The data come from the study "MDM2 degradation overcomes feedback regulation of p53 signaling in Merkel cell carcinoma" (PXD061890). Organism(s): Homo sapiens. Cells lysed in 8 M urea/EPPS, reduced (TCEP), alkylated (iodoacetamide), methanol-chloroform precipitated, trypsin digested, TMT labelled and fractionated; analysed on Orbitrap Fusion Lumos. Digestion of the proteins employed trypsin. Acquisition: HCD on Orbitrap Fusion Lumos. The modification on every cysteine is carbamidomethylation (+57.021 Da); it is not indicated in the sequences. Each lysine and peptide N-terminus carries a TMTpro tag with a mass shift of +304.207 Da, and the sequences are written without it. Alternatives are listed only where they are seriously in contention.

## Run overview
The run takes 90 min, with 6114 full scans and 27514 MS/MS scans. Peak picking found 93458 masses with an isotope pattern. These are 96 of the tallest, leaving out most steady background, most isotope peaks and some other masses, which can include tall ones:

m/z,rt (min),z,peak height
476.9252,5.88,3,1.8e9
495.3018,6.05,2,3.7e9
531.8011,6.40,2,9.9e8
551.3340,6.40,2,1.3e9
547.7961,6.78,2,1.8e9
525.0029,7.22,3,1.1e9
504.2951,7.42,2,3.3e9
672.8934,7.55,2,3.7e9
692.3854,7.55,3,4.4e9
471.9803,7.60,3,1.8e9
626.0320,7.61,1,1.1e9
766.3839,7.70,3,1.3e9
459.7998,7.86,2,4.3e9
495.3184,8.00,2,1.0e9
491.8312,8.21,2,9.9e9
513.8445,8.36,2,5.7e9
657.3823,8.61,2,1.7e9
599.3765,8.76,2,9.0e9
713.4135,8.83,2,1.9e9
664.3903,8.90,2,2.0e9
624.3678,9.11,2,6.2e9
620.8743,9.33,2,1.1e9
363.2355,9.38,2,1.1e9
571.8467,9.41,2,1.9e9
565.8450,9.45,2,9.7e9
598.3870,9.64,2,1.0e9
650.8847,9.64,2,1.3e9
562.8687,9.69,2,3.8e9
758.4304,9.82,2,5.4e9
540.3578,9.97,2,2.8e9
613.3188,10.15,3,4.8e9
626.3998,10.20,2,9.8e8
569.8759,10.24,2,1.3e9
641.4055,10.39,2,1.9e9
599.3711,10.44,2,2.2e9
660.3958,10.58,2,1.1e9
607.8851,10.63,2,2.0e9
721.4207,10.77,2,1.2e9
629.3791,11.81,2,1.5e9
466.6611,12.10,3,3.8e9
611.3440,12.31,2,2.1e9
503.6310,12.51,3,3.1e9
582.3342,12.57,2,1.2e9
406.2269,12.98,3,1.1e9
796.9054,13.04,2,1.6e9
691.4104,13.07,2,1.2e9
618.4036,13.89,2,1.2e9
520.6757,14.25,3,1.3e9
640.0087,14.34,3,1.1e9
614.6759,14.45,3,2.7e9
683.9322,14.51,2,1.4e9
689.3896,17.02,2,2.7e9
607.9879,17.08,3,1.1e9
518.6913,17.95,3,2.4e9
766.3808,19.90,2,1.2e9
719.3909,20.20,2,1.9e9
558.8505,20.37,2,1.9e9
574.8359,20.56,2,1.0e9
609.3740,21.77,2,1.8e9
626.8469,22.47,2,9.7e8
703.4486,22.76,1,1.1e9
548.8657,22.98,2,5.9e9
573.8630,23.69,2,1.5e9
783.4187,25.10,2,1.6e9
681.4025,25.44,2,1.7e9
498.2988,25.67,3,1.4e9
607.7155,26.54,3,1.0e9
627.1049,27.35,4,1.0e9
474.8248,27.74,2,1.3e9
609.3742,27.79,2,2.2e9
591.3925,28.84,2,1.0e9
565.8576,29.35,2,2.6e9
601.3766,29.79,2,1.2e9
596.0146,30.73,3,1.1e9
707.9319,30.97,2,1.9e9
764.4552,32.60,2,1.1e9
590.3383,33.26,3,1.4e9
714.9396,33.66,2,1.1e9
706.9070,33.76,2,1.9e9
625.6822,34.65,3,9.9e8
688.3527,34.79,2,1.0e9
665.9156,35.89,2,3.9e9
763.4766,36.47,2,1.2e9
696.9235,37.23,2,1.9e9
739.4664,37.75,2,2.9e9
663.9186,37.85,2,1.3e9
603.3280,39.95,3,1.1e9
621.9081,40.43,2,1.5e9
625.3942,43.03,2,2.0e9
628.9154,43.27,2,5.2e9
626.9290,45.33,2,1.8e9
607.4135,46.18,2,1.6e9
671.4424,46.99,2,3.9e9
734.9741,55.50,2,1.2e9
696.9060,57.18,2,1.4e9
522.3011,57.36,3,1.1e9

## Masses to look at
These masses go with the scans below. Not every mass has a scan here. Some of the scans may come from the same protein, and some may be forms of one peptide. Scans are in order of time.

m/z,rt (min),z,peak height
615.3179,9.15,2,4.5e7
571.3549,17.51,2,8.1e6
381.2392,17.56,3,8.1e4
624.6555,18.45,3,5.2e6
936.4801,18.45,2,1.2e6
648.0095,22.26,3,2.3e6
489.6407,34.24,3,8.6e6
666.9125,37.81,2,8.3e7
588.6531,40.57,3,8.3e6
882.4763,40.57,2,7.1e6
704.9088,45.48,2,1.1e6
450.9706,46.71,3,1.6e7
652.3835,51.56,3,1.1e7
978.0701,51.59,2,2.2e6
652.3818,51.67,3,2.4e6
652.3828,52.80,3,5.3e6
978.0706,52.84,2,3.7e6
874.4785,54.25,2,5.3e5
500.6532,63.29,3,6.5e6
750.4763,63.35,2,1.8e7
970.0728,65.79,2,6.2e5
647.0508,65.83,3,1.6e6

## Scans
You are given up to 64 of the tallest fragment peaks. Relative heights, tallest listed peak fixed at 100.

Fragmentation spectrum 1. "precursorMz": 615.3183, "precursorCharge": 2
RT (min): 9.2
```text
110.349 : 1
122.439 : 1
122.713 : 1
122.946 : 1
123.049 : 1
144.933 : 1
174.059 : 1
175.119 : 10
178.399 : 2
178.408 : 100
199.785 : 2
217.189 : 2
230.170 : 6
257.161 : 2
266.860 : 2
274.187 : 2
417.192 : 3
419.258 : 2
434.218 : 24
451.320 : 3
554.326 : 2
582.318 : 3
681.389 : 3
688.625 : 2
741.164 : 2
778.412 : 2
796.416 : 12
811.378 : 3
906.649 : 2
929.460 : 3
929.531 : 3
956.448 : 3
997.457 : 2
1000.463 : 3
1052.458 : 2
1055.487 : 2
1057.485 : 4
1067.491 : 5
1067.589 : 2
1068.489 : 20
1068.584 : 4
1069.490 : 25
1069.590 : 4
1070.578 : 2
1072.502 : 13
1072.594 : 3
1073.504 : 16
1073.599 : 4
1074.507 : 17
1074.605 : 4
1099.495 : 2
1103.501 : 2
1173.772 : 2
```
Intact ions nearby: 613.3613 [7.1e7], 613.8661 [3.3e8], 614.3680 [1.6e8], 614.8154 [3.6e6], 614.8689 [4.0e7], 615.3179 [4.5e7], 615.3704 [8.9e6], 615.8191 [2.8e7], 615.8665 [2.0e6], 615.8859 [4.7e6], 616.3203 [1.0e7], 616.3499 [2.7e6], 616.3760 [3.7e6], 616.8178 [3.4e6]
Peak labels:
y1 +R	175.119
y2 +V	274.187
y3 +C	434.218
y6 +YVD	811.378
b1 +N	419.258
b2 +Y	582.318
b3 +V	681.389
b4 +D	796.416
b5 +C	956.448
y2-NH3	257.161
y3-NH3	417.192
b4-H2O	778.412
a2	554.326
Match: NYVDCVR, very high
From: Polycomb protein EED (EED, O75530)

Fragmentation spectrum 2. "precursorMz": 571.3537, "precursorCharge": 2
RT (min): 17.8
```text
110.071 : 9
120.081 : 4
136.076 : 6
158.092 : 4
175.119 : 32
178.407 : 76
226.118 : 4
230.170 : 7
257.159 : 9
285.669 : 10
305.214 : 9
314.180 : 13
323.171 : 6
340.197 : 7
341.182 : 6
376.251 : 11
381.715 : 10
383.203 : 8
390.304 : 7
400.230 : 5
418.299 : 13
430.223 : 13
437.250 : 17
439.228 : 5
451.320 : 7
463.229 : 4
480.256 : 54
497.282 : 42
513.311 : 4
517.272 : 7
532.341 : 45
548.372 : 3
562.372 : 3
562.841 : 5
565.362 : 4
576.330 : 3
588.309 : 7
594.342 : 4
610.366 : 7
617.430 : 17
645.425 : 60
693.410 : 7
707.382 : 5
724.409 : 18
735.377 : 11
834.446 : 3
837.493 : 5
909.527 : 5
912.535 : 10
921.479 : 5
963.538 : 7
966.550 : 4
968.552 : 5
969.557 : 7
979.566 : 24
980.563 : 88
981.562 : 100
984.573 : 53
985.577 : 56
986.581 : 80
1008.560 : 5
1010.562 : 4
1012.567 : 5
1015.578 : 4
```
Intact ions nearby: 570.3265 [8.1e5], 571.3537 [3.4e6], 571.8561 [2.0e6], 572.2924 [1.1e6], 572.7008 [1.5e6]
Peak labels:
y1 +R	175.119
y3 +PQ	400.230
y4 +P	497.282
y5 +I	610.366
y6 +N	724.409
b1 +I	418.299
b2 +N	532.341
b3 +I	645.425
y1-NH3	158.092
y3-NH3	383.203
y4-NH3	480.256
y6-NH3	707.382
a1	390.304
a3	617.430
precursor-NH3++	562.841
internal-PPQ	323.171
whole tag	305.214
Match: INIPPQR, very high
From: Ras GTPase-activating protein-binding protein 1 (G3BP1, Q13283)

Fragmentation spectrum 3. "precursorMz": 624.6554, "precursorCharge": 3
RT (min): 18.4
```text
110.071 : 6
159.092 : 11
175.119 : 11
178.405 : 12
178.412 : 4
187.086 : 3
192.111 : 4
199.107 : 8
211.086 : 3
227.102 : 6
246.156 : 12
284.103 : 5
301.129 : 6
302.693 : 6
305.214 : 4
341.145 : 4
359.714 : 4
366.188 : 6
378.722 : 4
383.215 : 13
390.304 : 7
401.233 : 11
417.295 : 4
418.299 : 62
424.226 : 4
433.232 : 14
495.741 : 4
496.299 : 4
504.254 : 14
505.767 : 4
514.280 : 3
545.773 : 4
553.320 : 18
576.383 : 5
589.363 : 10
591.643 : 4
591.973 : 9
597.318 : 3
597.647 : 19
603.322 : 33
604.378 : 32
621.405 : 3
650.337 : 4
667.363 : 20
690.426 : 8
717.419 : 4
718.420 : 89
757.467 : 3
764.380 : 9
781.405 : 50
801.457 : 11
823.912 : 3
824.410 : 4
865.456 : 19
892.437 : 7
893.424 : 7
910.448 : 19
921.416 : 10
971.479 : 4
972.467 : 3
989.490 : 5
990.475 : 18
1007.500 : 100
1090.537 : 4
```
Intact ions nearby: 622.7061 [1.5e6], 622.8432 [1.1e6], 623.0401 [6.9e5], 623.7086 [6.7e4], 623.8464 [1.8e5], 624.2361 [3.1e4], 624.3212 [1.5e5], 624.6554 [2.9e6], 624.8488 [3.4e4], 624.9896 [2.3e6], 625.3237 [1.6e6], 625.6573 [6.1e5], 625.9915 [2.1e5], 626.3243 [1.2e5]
Peak labels:
y1 +R	175.119
y2 +A	246.156
y3 +H	383.215
y3++	192.111
y4 +L	496.299
y5 +G	553.320
y6 +N	667.363
y7 +N	781.405
y8 +E	910.448
y9 +P	1007.500
y9++	504.254
b1 +L	418.299
b2 +W	604.378
b3 +N	718.420
b4 +M(ox)	865.456
y3-NH3	366.188
y6-NH3	650.337
y7-NH3	764.380
y8-H2O	892.437
y8-NH3	893.424
y9-H2O	989.490
y9-NH3	990.475
y9-NH3++	495.741
y10-CH4SO	1090.537
b4-CH4SO	801.457
a1	390.304
a2	576.383
a3	690.426
precursor-CH4SO+++	603.322
internal-PE-CO	199.107
internal-PE	227.102
internal-WN	301.129
internal-PEN	341.145
imm(H)	110.071
imm(W)	159.092
whole tag	305.214
Match: LWNM(ox)PENNGLHAR, very high
From: Lariat debranching enzyme (DBR1, Q9UK59)

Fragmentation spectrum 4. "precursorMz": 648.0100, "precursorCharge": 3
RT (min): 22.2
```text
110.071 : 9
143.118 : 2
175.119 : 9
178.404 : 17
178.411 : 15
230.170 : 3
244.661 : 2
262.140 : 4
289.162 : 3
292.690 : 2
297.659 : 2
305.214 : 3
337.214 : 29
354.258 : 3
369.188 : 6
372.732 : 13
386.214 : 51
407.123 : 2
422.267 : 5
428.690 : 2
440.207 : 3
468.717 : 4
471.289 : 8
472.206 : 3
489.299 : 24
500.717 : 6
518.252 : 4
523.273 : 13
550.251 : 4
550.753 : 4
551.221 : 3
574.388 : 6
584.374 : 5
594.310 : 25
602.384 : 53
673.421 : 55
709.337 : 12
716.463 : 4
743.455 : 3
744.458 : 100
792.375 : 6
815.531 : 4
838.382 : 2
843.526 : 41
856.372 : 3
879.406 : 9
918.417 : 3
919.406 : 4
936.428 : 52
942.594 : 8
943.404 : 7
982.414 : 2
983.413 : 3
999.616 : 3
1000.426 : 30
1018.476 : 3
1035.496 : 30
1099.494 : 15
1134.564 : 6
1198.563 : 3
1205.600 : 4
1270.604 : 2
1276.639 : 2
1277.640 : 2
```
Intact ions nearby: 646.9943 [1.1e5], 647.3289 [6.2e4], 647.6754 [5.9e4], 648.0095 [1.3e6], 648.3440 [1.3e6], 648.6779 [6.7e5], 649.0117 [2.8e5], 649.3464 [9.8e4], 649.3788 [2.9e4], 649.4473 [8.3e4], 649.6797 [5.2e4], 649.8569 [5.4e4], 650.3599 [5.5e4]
Peak labels:
y1 +R	175.119
y2 +N	289.162
y3 +P	386.214
y4 +H	523.273
y4++	262.140
y5 +A	594.310
y5++	297.659
y6 +D	709.337
y7 +M(ox)	856.372
y7++	428.690
y8 +S	943.404
y8++	472.206
y9 +G	1000.426
y9++	500.717
y10 +V	1099.494
y10++	550.251
y11 +V	1198.563
b2 +PS	489.299
b3 +I	602.384
b4 +A	673.421
b5 +A	744.458
b6 +V	843.526
b7 +V	942.594
b8 +G	999.616
y3-NH3	369.188
y7-CH4SO	792.375
y8-CH4SO	879.406
y8-CH4SO++	440.207
y9-CH4SO	936.428
y9-H2O	982.414
y9-CH4SO++	468.717
y10-CH4SO	1035.496
y10-CH4SO++	518.252
y11-CH4SO	1134.564
y12-CH4SO	1205.600
y13-CH4SO	1276.639
b2-H2O	471.289
b3-H2O	584.374
a3	574.388
a5	716.463
a6	815.531
internal-GSM(ox)D	407.123
imm(H)	110.071
whole tag	305.214
y10++ isotope	550.753
y9-H2O isotope	983.413
y13-CH4SO isotope	1277.640
Match: PSIAAVVGSM(ox)DAHPNR, very high
From: Protein argonaute-2 (AGO2, Q9UKV8)

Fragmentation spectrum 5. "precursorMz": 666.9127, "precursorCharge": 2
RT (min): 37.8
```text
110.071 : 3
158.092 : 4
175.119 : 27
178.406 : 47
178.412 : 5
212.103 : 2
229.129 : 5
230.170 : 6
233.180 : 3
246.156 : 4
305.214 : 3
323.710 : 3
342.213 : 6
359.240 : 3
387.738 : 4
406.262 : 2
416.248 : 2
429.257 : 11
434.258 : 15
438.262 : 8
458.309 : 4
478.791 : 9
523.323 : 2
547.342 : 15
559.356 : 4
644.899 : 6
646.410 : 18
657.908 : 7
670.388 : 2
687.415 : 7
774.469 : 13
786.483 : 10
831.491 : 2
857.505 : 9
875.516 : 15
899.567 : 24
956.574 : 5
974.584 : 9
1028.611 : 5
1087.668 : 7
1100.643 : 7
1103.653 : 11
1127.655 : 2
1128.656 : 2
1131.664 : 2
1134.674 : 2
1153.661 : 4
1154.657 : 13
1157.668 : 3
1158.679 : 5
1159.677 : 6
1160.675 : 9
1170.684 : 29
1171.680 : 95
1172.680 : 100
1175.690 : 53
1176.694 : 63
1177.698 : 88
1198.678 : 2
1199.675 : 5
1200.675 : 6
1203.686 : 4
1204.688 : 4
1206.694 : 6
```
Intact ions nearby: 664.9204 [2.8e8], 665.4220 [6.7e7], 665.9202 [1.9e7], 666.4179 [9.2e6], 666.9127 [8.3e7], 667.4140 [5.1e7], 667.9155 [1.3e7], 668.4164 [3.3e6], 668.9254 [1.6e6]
Peak labels:
y1 +R	175.119
y2 +A	246.156
y3 +L	359.240
y4 +V	458.309
y5 +T	559.356
y6 +Q	687.415
y7 +V	786.483
y8 +L	899.567
b1 +E	434.258
b2 +L	547.342
b3 +V	646.410
b4 +Q	774.469
b5 +T	875.516
b6 +V	974.584
b7 +L	1087.668
y1-NH3	158.092
y2-NH3	229.129
y3-NH3	342.213
y6-NH3	670.388
b5-H2O	857.505
b6-H2O	956.574
a1	406.262
precursor-H2O++	657.908
whole tag	305.214
Match: ELVQTVLAR, very high
From: AP-1 complex subunit sigma-2 (AP1S2, P56377)

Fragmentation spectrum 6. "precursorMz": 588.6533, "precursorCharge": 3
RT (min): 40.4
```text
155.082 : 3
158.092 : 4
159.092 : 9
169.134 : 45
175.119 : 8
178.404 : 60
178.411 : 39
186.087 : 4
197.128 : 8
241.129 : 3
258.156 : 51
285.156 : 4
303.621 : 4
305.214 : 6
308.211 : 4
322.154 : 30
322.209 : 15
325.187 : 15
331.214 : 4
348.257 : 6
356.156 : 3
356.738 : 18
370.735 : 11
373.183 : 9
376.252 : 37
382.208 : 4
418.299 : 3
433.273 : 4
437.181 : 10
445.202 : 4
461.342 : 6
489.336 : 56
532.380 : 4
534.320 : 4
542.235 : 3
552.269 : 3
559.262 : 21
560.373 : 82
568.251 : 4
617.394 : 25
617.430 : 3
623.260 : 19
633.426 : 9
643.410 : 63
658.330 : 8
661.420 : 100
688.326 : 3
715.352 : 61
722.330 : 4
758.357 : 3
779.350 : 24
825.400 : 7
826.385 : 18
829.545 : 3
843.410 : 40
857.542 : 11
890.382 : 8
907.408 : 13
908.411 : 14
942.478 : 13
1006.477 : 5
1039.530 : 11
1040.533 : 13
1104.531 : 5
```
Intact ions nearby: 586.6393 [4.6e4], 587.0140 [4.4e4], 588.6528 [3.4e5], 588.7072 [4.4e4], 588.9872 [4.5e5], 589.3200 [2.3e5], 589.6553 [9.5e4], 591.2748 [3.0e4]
Peak labels:
y1 +R	175.119
y2 +M(ox)	322.154
y3 +D	437.181
y4 +W	623.260
y5 +V	722.330
y6 +G	779.350
y7 +Q	907.408
y8 +V	1006.477
y9++ +P	552.269
b1 +A	376.252
b2 +I	489.336
b3 +A	560.373
b4 +T	661.420
b6 +PV	857.542
y1-NH3	158.092
y2-CH4SO	258.156
y3-CH4SO	373.183
y4-CH4SO	559.262
y4-NH3++	303.621
y5-CH4SO	658.330
y6-CH4SO	715.352
y7-CH4SO	843.410
y7-NH3	890.382
y7-H2O++	445.202
y8-CH4SO	942.478
y9-CH4SO	1039.530
b4-H2O	643.410
a1	348.257
a2	461.342
a3	532.380
a4	633.426
a6	829.545
internal-PV-CO	169.134
internal-QG	186.087
internal-PV	197.128
internal-VQG	285.156
internal-PVQ	325.187
internal-PVQG	382.208
imm(W)	159.092
whole tag	305.214
y7 isotope	908.411
y9-CH4SO isotope	1040.533
Match: AIATPVQGVWDM(ox)R, very high
From: Protein argonaute-2 (AGO2, Q9UKV8)

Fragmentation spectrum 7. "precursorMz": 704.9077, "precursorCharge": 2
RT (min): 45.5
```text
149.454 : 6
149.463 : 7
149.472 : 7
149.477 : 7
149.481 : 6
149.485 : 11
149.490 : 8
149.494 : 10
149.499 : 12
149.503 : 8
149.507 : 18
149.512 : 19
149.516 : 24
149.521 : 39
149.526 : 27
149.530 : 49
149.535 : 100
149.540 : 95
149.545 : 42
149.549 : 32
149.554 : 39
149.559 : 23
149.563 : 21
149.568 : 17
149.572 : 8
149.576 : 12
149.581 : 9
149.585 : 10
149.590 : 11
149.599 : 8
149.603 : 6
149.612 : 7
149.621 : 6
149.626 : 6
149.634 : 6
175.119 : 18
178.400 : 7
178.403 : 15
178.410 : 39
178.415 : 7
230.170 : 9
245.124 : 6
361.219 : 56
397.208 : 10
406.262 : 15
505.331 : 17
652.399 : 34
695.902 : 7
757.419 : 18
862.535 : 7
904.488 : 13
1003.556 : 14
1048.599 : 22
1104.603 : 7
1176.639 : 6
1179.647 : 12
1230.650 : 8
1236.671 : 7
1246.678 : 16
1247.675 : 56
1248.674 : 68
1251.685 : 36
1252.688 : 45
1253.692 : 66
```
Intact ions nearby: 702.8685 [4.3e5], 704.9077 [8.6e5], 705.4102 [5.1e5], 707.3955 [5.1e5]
Peak labels:
y1 +R	175.119
y3 +VS	361.219
y7	757.419
y8 +F	904.488
y9 +V	1003.556
b1 +T	406.262
b2 +V	505.331
b3 +F	652.399
b5 +PL	862.535
b7 +AD	1048.599
y2-NH3	245.124
precursor-H2O++	695.902
Match: TVFPLADVSR, very high
From: Cell surface hyaluronidase CEMIP2 (CEMIP2, Q9UHN6)

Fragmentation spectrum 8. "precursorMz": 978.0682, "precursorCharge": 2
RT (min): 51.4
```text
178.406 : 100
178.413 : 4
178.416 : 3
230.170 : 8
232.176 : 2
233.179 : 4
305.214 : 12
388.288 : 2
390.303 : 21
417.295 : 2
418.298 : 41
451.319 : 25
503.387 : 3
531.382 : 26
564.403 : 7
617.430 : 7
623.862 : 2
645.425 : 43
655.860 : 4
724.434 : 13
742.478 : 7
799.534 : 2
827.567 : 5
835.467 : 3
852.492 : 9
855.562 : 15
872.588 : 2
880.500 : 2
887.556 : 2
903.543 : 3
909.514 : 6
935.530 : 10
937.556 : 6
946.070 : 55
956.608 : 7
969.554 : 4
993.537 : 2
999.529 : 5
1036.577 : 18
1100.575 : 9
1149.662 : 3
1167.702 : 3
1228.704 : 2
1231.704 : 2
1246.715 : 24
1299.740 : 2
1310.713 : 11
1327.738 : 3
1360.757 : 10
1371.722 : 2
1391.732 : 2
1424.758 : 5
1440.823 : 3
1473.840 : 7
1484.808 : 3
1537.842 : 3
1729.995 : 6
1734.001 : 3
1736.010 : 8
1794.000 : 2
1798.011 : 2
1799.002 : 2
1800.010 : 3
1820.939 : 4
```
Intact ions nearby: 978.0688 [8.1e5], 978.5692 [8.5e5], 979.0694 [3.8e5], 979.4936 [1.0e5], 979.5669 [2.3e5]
Peak labels:
y1 +K	451.319
y2 +I	564.403
y3 +C	724.434
y4 +Q	852.492
y5 +M(ox)	999.529
y6 +T	1100.575
y8 +PI	1310.713
y8++	655.860
y9 +N	1424.758
y10 +I	1537.842
b1 +I	418.298
b2 +I	531.382
b3 +N	645.425
b4 +P	742.478
b5 +I	855.562
b6 +T	956.608
b8 +M(ox)Q	1231.704
b9 +C	1391.732
y4-NH3	835.467
y5-CH4SO	935.530
y6-CH4SO	1036.577
y7-CH4SO	1149.662
y8-CH4SO	1246.715
y8-CH4SO++	623.862
y9-CH4SO	1360.757
y10-CH4SO	1473.840
b8-CH4SO	1167.702
b9-CH4SO	1327.738
b10-CH4SO	1440.823
a1	390.303
a2	503.387
a3	617.430
a5	827.567
precursor-CH4SO++	946.070
precursor-NH3++	969.554
whole tag	305.214
Match: IINPITM(ox)QCIK, very high
From: Polycomb protein EED (EED, O75530)

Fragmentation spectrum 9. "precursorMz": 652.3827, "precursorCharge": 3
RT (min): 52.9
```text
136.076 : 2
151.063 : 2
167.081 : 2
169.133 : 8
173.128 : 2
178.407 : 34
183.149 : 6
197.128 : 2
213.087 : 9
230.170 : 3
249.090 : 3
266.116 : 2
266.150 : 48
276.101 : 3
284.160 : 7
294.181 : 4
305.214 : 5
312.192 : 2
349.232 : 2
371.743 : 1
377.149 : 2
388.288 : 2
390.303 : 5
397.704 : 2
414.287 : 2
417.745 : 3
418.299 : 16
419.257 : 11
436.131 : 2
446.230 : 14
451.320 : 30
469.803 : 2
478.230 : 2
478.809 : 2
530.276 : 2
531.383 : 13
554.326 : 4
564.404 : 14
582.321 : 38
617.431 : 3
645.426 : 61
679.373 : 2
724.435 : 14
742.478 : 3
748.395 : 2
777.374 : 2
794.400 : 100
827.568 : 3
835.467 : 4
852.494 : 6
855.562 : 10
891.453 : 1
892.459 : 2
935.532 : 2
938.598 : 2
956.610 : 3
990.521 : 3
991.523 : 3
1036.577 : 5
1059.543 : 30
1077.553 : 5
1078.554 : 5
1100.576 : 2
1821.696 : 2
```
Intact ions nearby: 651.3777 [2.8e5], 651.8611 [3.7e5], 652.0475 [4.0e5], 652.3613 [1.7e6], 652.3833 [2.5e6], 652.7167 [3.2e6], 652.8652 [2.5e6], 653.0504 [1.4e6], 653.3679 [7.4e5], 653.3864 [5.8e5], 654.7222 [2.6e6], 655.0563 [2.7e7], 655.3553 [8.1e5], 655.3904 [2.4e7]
The same neutral mass as scan 8, in a different charge state, but 2 min later. The peaks in common include that scan's b4, b5, b6, y1, y2, y3, y4 and y6.
Peak labels:
y1 +K	451.320
y2 +I	564.404
y3 +C	724.435
y4 +Q	852.494
y6 +TM(ox)	1100.576
b1 +I	418.299
b2 +I	531.383
b3 +N	645.426
b4 +P	742.478
b5 +I	855.562
b6 +T	956.610
y4-NH3	835.467
y5-CH4SO	935.532
y6-CH4SO	1036.577
b6-H2O	938.598
a1	390.303
a3	617.431
a5	827.568
internal-PIT-H2O	294.181
internal-PIT	312.192
internal-TM(ox)Q	377.149
internal-M(ox)QC	436.131
whole tag	305.214
Match: IINPITM(ox)QCIK, very high
From: Polycomb protein EED (EED, O75530)

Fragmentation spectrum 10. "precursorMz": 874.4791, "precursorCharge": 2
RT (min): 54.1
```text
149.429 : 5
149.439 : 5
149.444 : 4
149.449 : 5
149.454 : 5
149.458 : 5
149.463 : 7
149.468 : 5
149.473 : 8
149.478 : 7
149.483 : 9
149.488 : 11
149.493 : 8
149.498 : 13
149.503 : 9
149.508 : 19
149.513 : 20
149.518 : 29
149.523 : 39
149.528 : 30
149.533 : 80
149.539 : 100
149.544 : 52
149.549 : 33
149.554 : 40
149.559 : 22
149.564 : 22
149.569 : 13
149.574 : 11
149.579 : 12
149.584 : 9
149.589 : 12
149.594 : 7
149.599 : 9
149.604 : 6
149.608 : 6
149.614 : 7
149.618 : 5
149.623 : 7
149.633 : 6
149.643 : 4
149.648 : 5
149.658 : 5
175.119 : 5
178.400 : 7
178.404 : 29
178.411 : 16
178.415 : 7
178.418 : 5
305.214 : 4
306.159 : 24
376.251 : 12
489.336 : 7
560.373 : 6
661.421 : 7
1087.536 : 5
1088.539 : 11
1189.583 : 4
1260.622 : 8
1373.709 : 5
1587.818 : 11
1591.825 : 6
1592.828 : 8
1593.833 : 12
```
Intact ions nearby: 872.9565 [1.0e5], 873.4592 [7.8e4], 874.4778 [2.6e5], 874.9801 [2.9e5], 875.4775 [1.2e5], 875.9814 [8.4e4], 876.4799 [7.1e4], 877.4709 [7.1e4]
Relative to scan 6, this peptide measures about 15.99 Da lighter. Shared peaks include scan 6's b1, b2, b3, b4 and y1. Moved by the same mass: that scan's y2 to 306.159.
Peak labels:
y1 +R	175.119
y2 +M	306.159
y9	1087.536
b1 +A	376.251
b2 +I	489.336
b3 +A	560.373
b4 +T	661.421
whole tag	305.214
Match: AIATPVQGVWDMR, high
From: Protein argonaute-2 (AGO2, Q9UKV8)

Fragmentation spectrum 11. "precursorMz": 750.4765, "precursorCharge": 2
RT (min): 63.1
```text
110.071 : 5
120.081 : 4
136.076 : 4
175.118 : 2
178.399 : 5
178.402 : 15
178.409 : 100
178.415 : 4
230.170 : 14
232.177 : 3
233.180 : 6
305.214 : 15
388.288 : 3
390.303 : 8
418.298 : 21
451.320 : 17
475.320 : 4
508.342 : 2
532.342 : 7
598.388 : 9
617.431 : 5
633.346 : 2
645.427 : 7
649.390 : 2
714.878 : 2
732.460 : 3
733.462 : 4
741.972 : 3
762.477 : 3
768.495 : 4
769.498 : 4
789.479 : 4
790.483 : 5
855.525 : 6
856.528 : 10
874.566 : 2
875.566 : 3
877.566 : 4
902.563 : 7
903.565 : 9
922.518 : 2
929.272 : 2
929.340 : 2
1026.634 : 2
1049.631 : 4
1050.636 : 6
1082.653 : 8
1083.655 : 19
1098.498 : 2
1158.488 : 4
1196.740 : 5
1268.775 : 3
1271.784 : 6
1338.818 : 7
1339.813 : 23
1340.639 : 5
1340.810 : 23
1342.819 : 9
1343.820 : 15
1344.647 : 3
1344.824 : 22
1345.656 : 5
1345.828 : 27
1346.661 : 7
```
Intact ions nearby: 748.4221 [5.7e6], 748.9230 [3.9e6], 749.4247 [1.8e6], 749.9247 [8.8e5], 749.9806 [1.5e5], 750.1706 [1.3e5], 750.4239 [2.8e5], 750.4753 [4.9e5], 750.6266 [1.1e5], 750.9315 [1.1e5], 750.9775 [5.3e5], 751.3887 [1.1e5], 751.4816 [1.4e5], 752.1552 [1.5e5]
Peak labels:
y1 +K	451.320
y2 +F	598.388
y4 +GI	768.495
y5 +S	855.525
y8 +GGI	1082.653
b1 +I	418.298
b2 +G	475.320
b3 +G	532.342
b4 +I	645.427
b5 +S	732.460
b6 +G	789.479
b7 +I	902.563
b8 +F	1049.631
a1	390.303
a4	617.431
a7	874.566
imm(F)	120.081
whole tag	305.214
Match: IGGISGIFK, very high
From: Lariat debranching enzyme (DBR1, Q9UK59)

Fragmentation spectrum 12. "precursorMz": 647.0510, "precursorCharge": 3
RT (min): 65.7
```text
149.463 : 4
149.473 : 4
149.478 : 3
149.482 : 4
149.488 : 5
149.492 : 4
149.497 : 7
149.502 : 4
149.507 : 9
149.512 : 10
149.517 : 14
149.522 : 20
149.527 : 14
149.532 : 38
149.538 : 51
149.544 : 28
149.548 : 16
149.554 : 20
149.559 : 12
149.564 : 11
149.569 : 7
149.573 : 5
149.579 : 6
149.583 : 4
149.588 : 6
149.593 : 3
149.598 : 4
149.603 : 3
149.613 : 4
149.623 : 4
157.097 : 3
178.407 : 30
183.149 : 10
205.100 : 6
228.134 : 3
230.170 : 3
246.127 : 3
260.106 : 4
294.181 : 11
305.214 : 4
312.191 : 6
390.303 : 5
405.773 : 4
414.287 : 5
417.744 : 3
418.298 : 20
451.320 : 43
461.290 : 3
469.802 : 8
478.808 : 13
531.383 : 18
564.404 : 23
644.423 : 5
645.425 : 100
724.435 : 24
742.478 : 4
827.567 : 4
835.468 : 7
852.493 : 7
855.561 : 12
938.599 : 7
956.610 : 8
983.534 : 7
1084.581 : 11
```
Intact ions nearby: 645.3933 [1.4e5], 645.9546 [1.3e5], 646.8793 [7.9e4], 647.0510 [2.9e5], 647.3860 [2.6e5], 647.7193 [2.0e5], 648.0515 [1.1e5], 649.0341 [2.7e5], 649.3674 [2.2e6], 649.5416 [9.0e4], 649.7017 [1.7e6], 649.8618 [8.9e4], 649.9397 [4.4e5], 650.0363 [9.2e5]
Against scan 8, the neutral mass is about 15.99 Da lighter. Shared peaks include that scan's b3, b4, b5, b6, y1, y2, y3 and y4. Moved by the same mass: scan 8's y5 to 983.534, y6 to 1084.581.
Peak labels:
y1 +K	451.320
y2 +I	564.404
y3 +C	724.435
y4 +Q	852.493
y5 +M	983.534
y6 +T	1084.581
b1 +I	418.298
b2 +I	531.383
b3 +N	645.425
b4 +P	742.478
b5 +I	855.561
b6 +T	956.610
y4-NH3	835.468
b6-H2O	938.599
a1	390.303
a5	827.567
internal-PIT-H2O	294.181
internal-PIT	312.191
whole tag	305.214
Match: IINPITMQCIK, very high
From: Polycomb protein EED (EED, O75530)

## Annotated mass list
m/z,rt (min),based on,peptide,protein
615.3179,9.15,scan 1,NYVDCVR,EED
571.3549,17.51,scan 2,INIPPQR,G3BP1
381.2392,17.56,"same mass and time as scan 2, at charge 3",INIPPQR,G3BP1
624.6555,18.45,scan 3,LWNM(ox)PENNGLHAR,DBR1
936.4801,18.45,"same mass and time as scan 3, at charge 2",LWNM(ox)PENNGLHAR,DBR1
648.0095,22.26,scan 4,PSIAAVVGSM(ox)DAHPNR,AGO2
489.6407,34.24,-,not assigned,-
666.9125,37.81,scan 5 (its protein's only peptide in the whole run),ELVQTVLAR,AP1S2 (rests on one peptide)
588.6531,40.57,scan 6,AIATPVQGVWDM(ox)R,AGO2
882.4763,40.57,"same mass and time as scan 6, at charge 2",AIATPVQGVWDM(ox)R,AGO2
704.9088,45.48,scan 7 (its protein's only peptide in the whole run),TVFPLADVSR,CEMIP2 (rests on one peptide)
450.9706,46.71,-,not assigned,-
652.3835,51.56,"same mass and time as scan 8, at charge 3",IINPITM(ox)QCIK,EED
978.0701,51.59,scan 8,IINPITM(ox)QCIK,EED
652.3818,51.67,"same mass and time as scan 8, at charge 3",IINPITM(ox)QCIK,EED
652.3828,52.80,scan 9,IINPITM(ox)QCIK,EED
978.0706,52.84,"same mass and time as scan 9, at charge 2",IINPITM(ox)QCIK,EED
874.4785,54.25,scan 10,AIATPVQGVWDMR,AGO2
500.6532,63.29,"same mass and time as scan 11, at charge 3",IGGISGIFK,DBR1
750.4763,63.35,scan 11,IGGISGIFK,DBR1
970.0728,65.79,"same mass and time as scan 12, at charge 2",IINPITMQCIK,EED
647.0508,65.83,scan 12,IINPITMQCIK,EED

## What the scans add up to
- Scans 1, 8, 9 and 12: 2 peptides of Polycomb protein EED (EED, O75530). These scans cover residues 174-184 and 307-313 of its 441 residues.
- Scans 3 and 11: 2 peptides of Lariat debranching enzyme (DBR1, Q9UK59). These scans cover residues 120-128 and 302-314 of its 544 residues.
- Scans 4, 6 and 10: 2 peptides of Protein argonaute-2 (AGO2, Q9UKV8). These scans cover residues 426-438 and 609-624 of its 859 residues.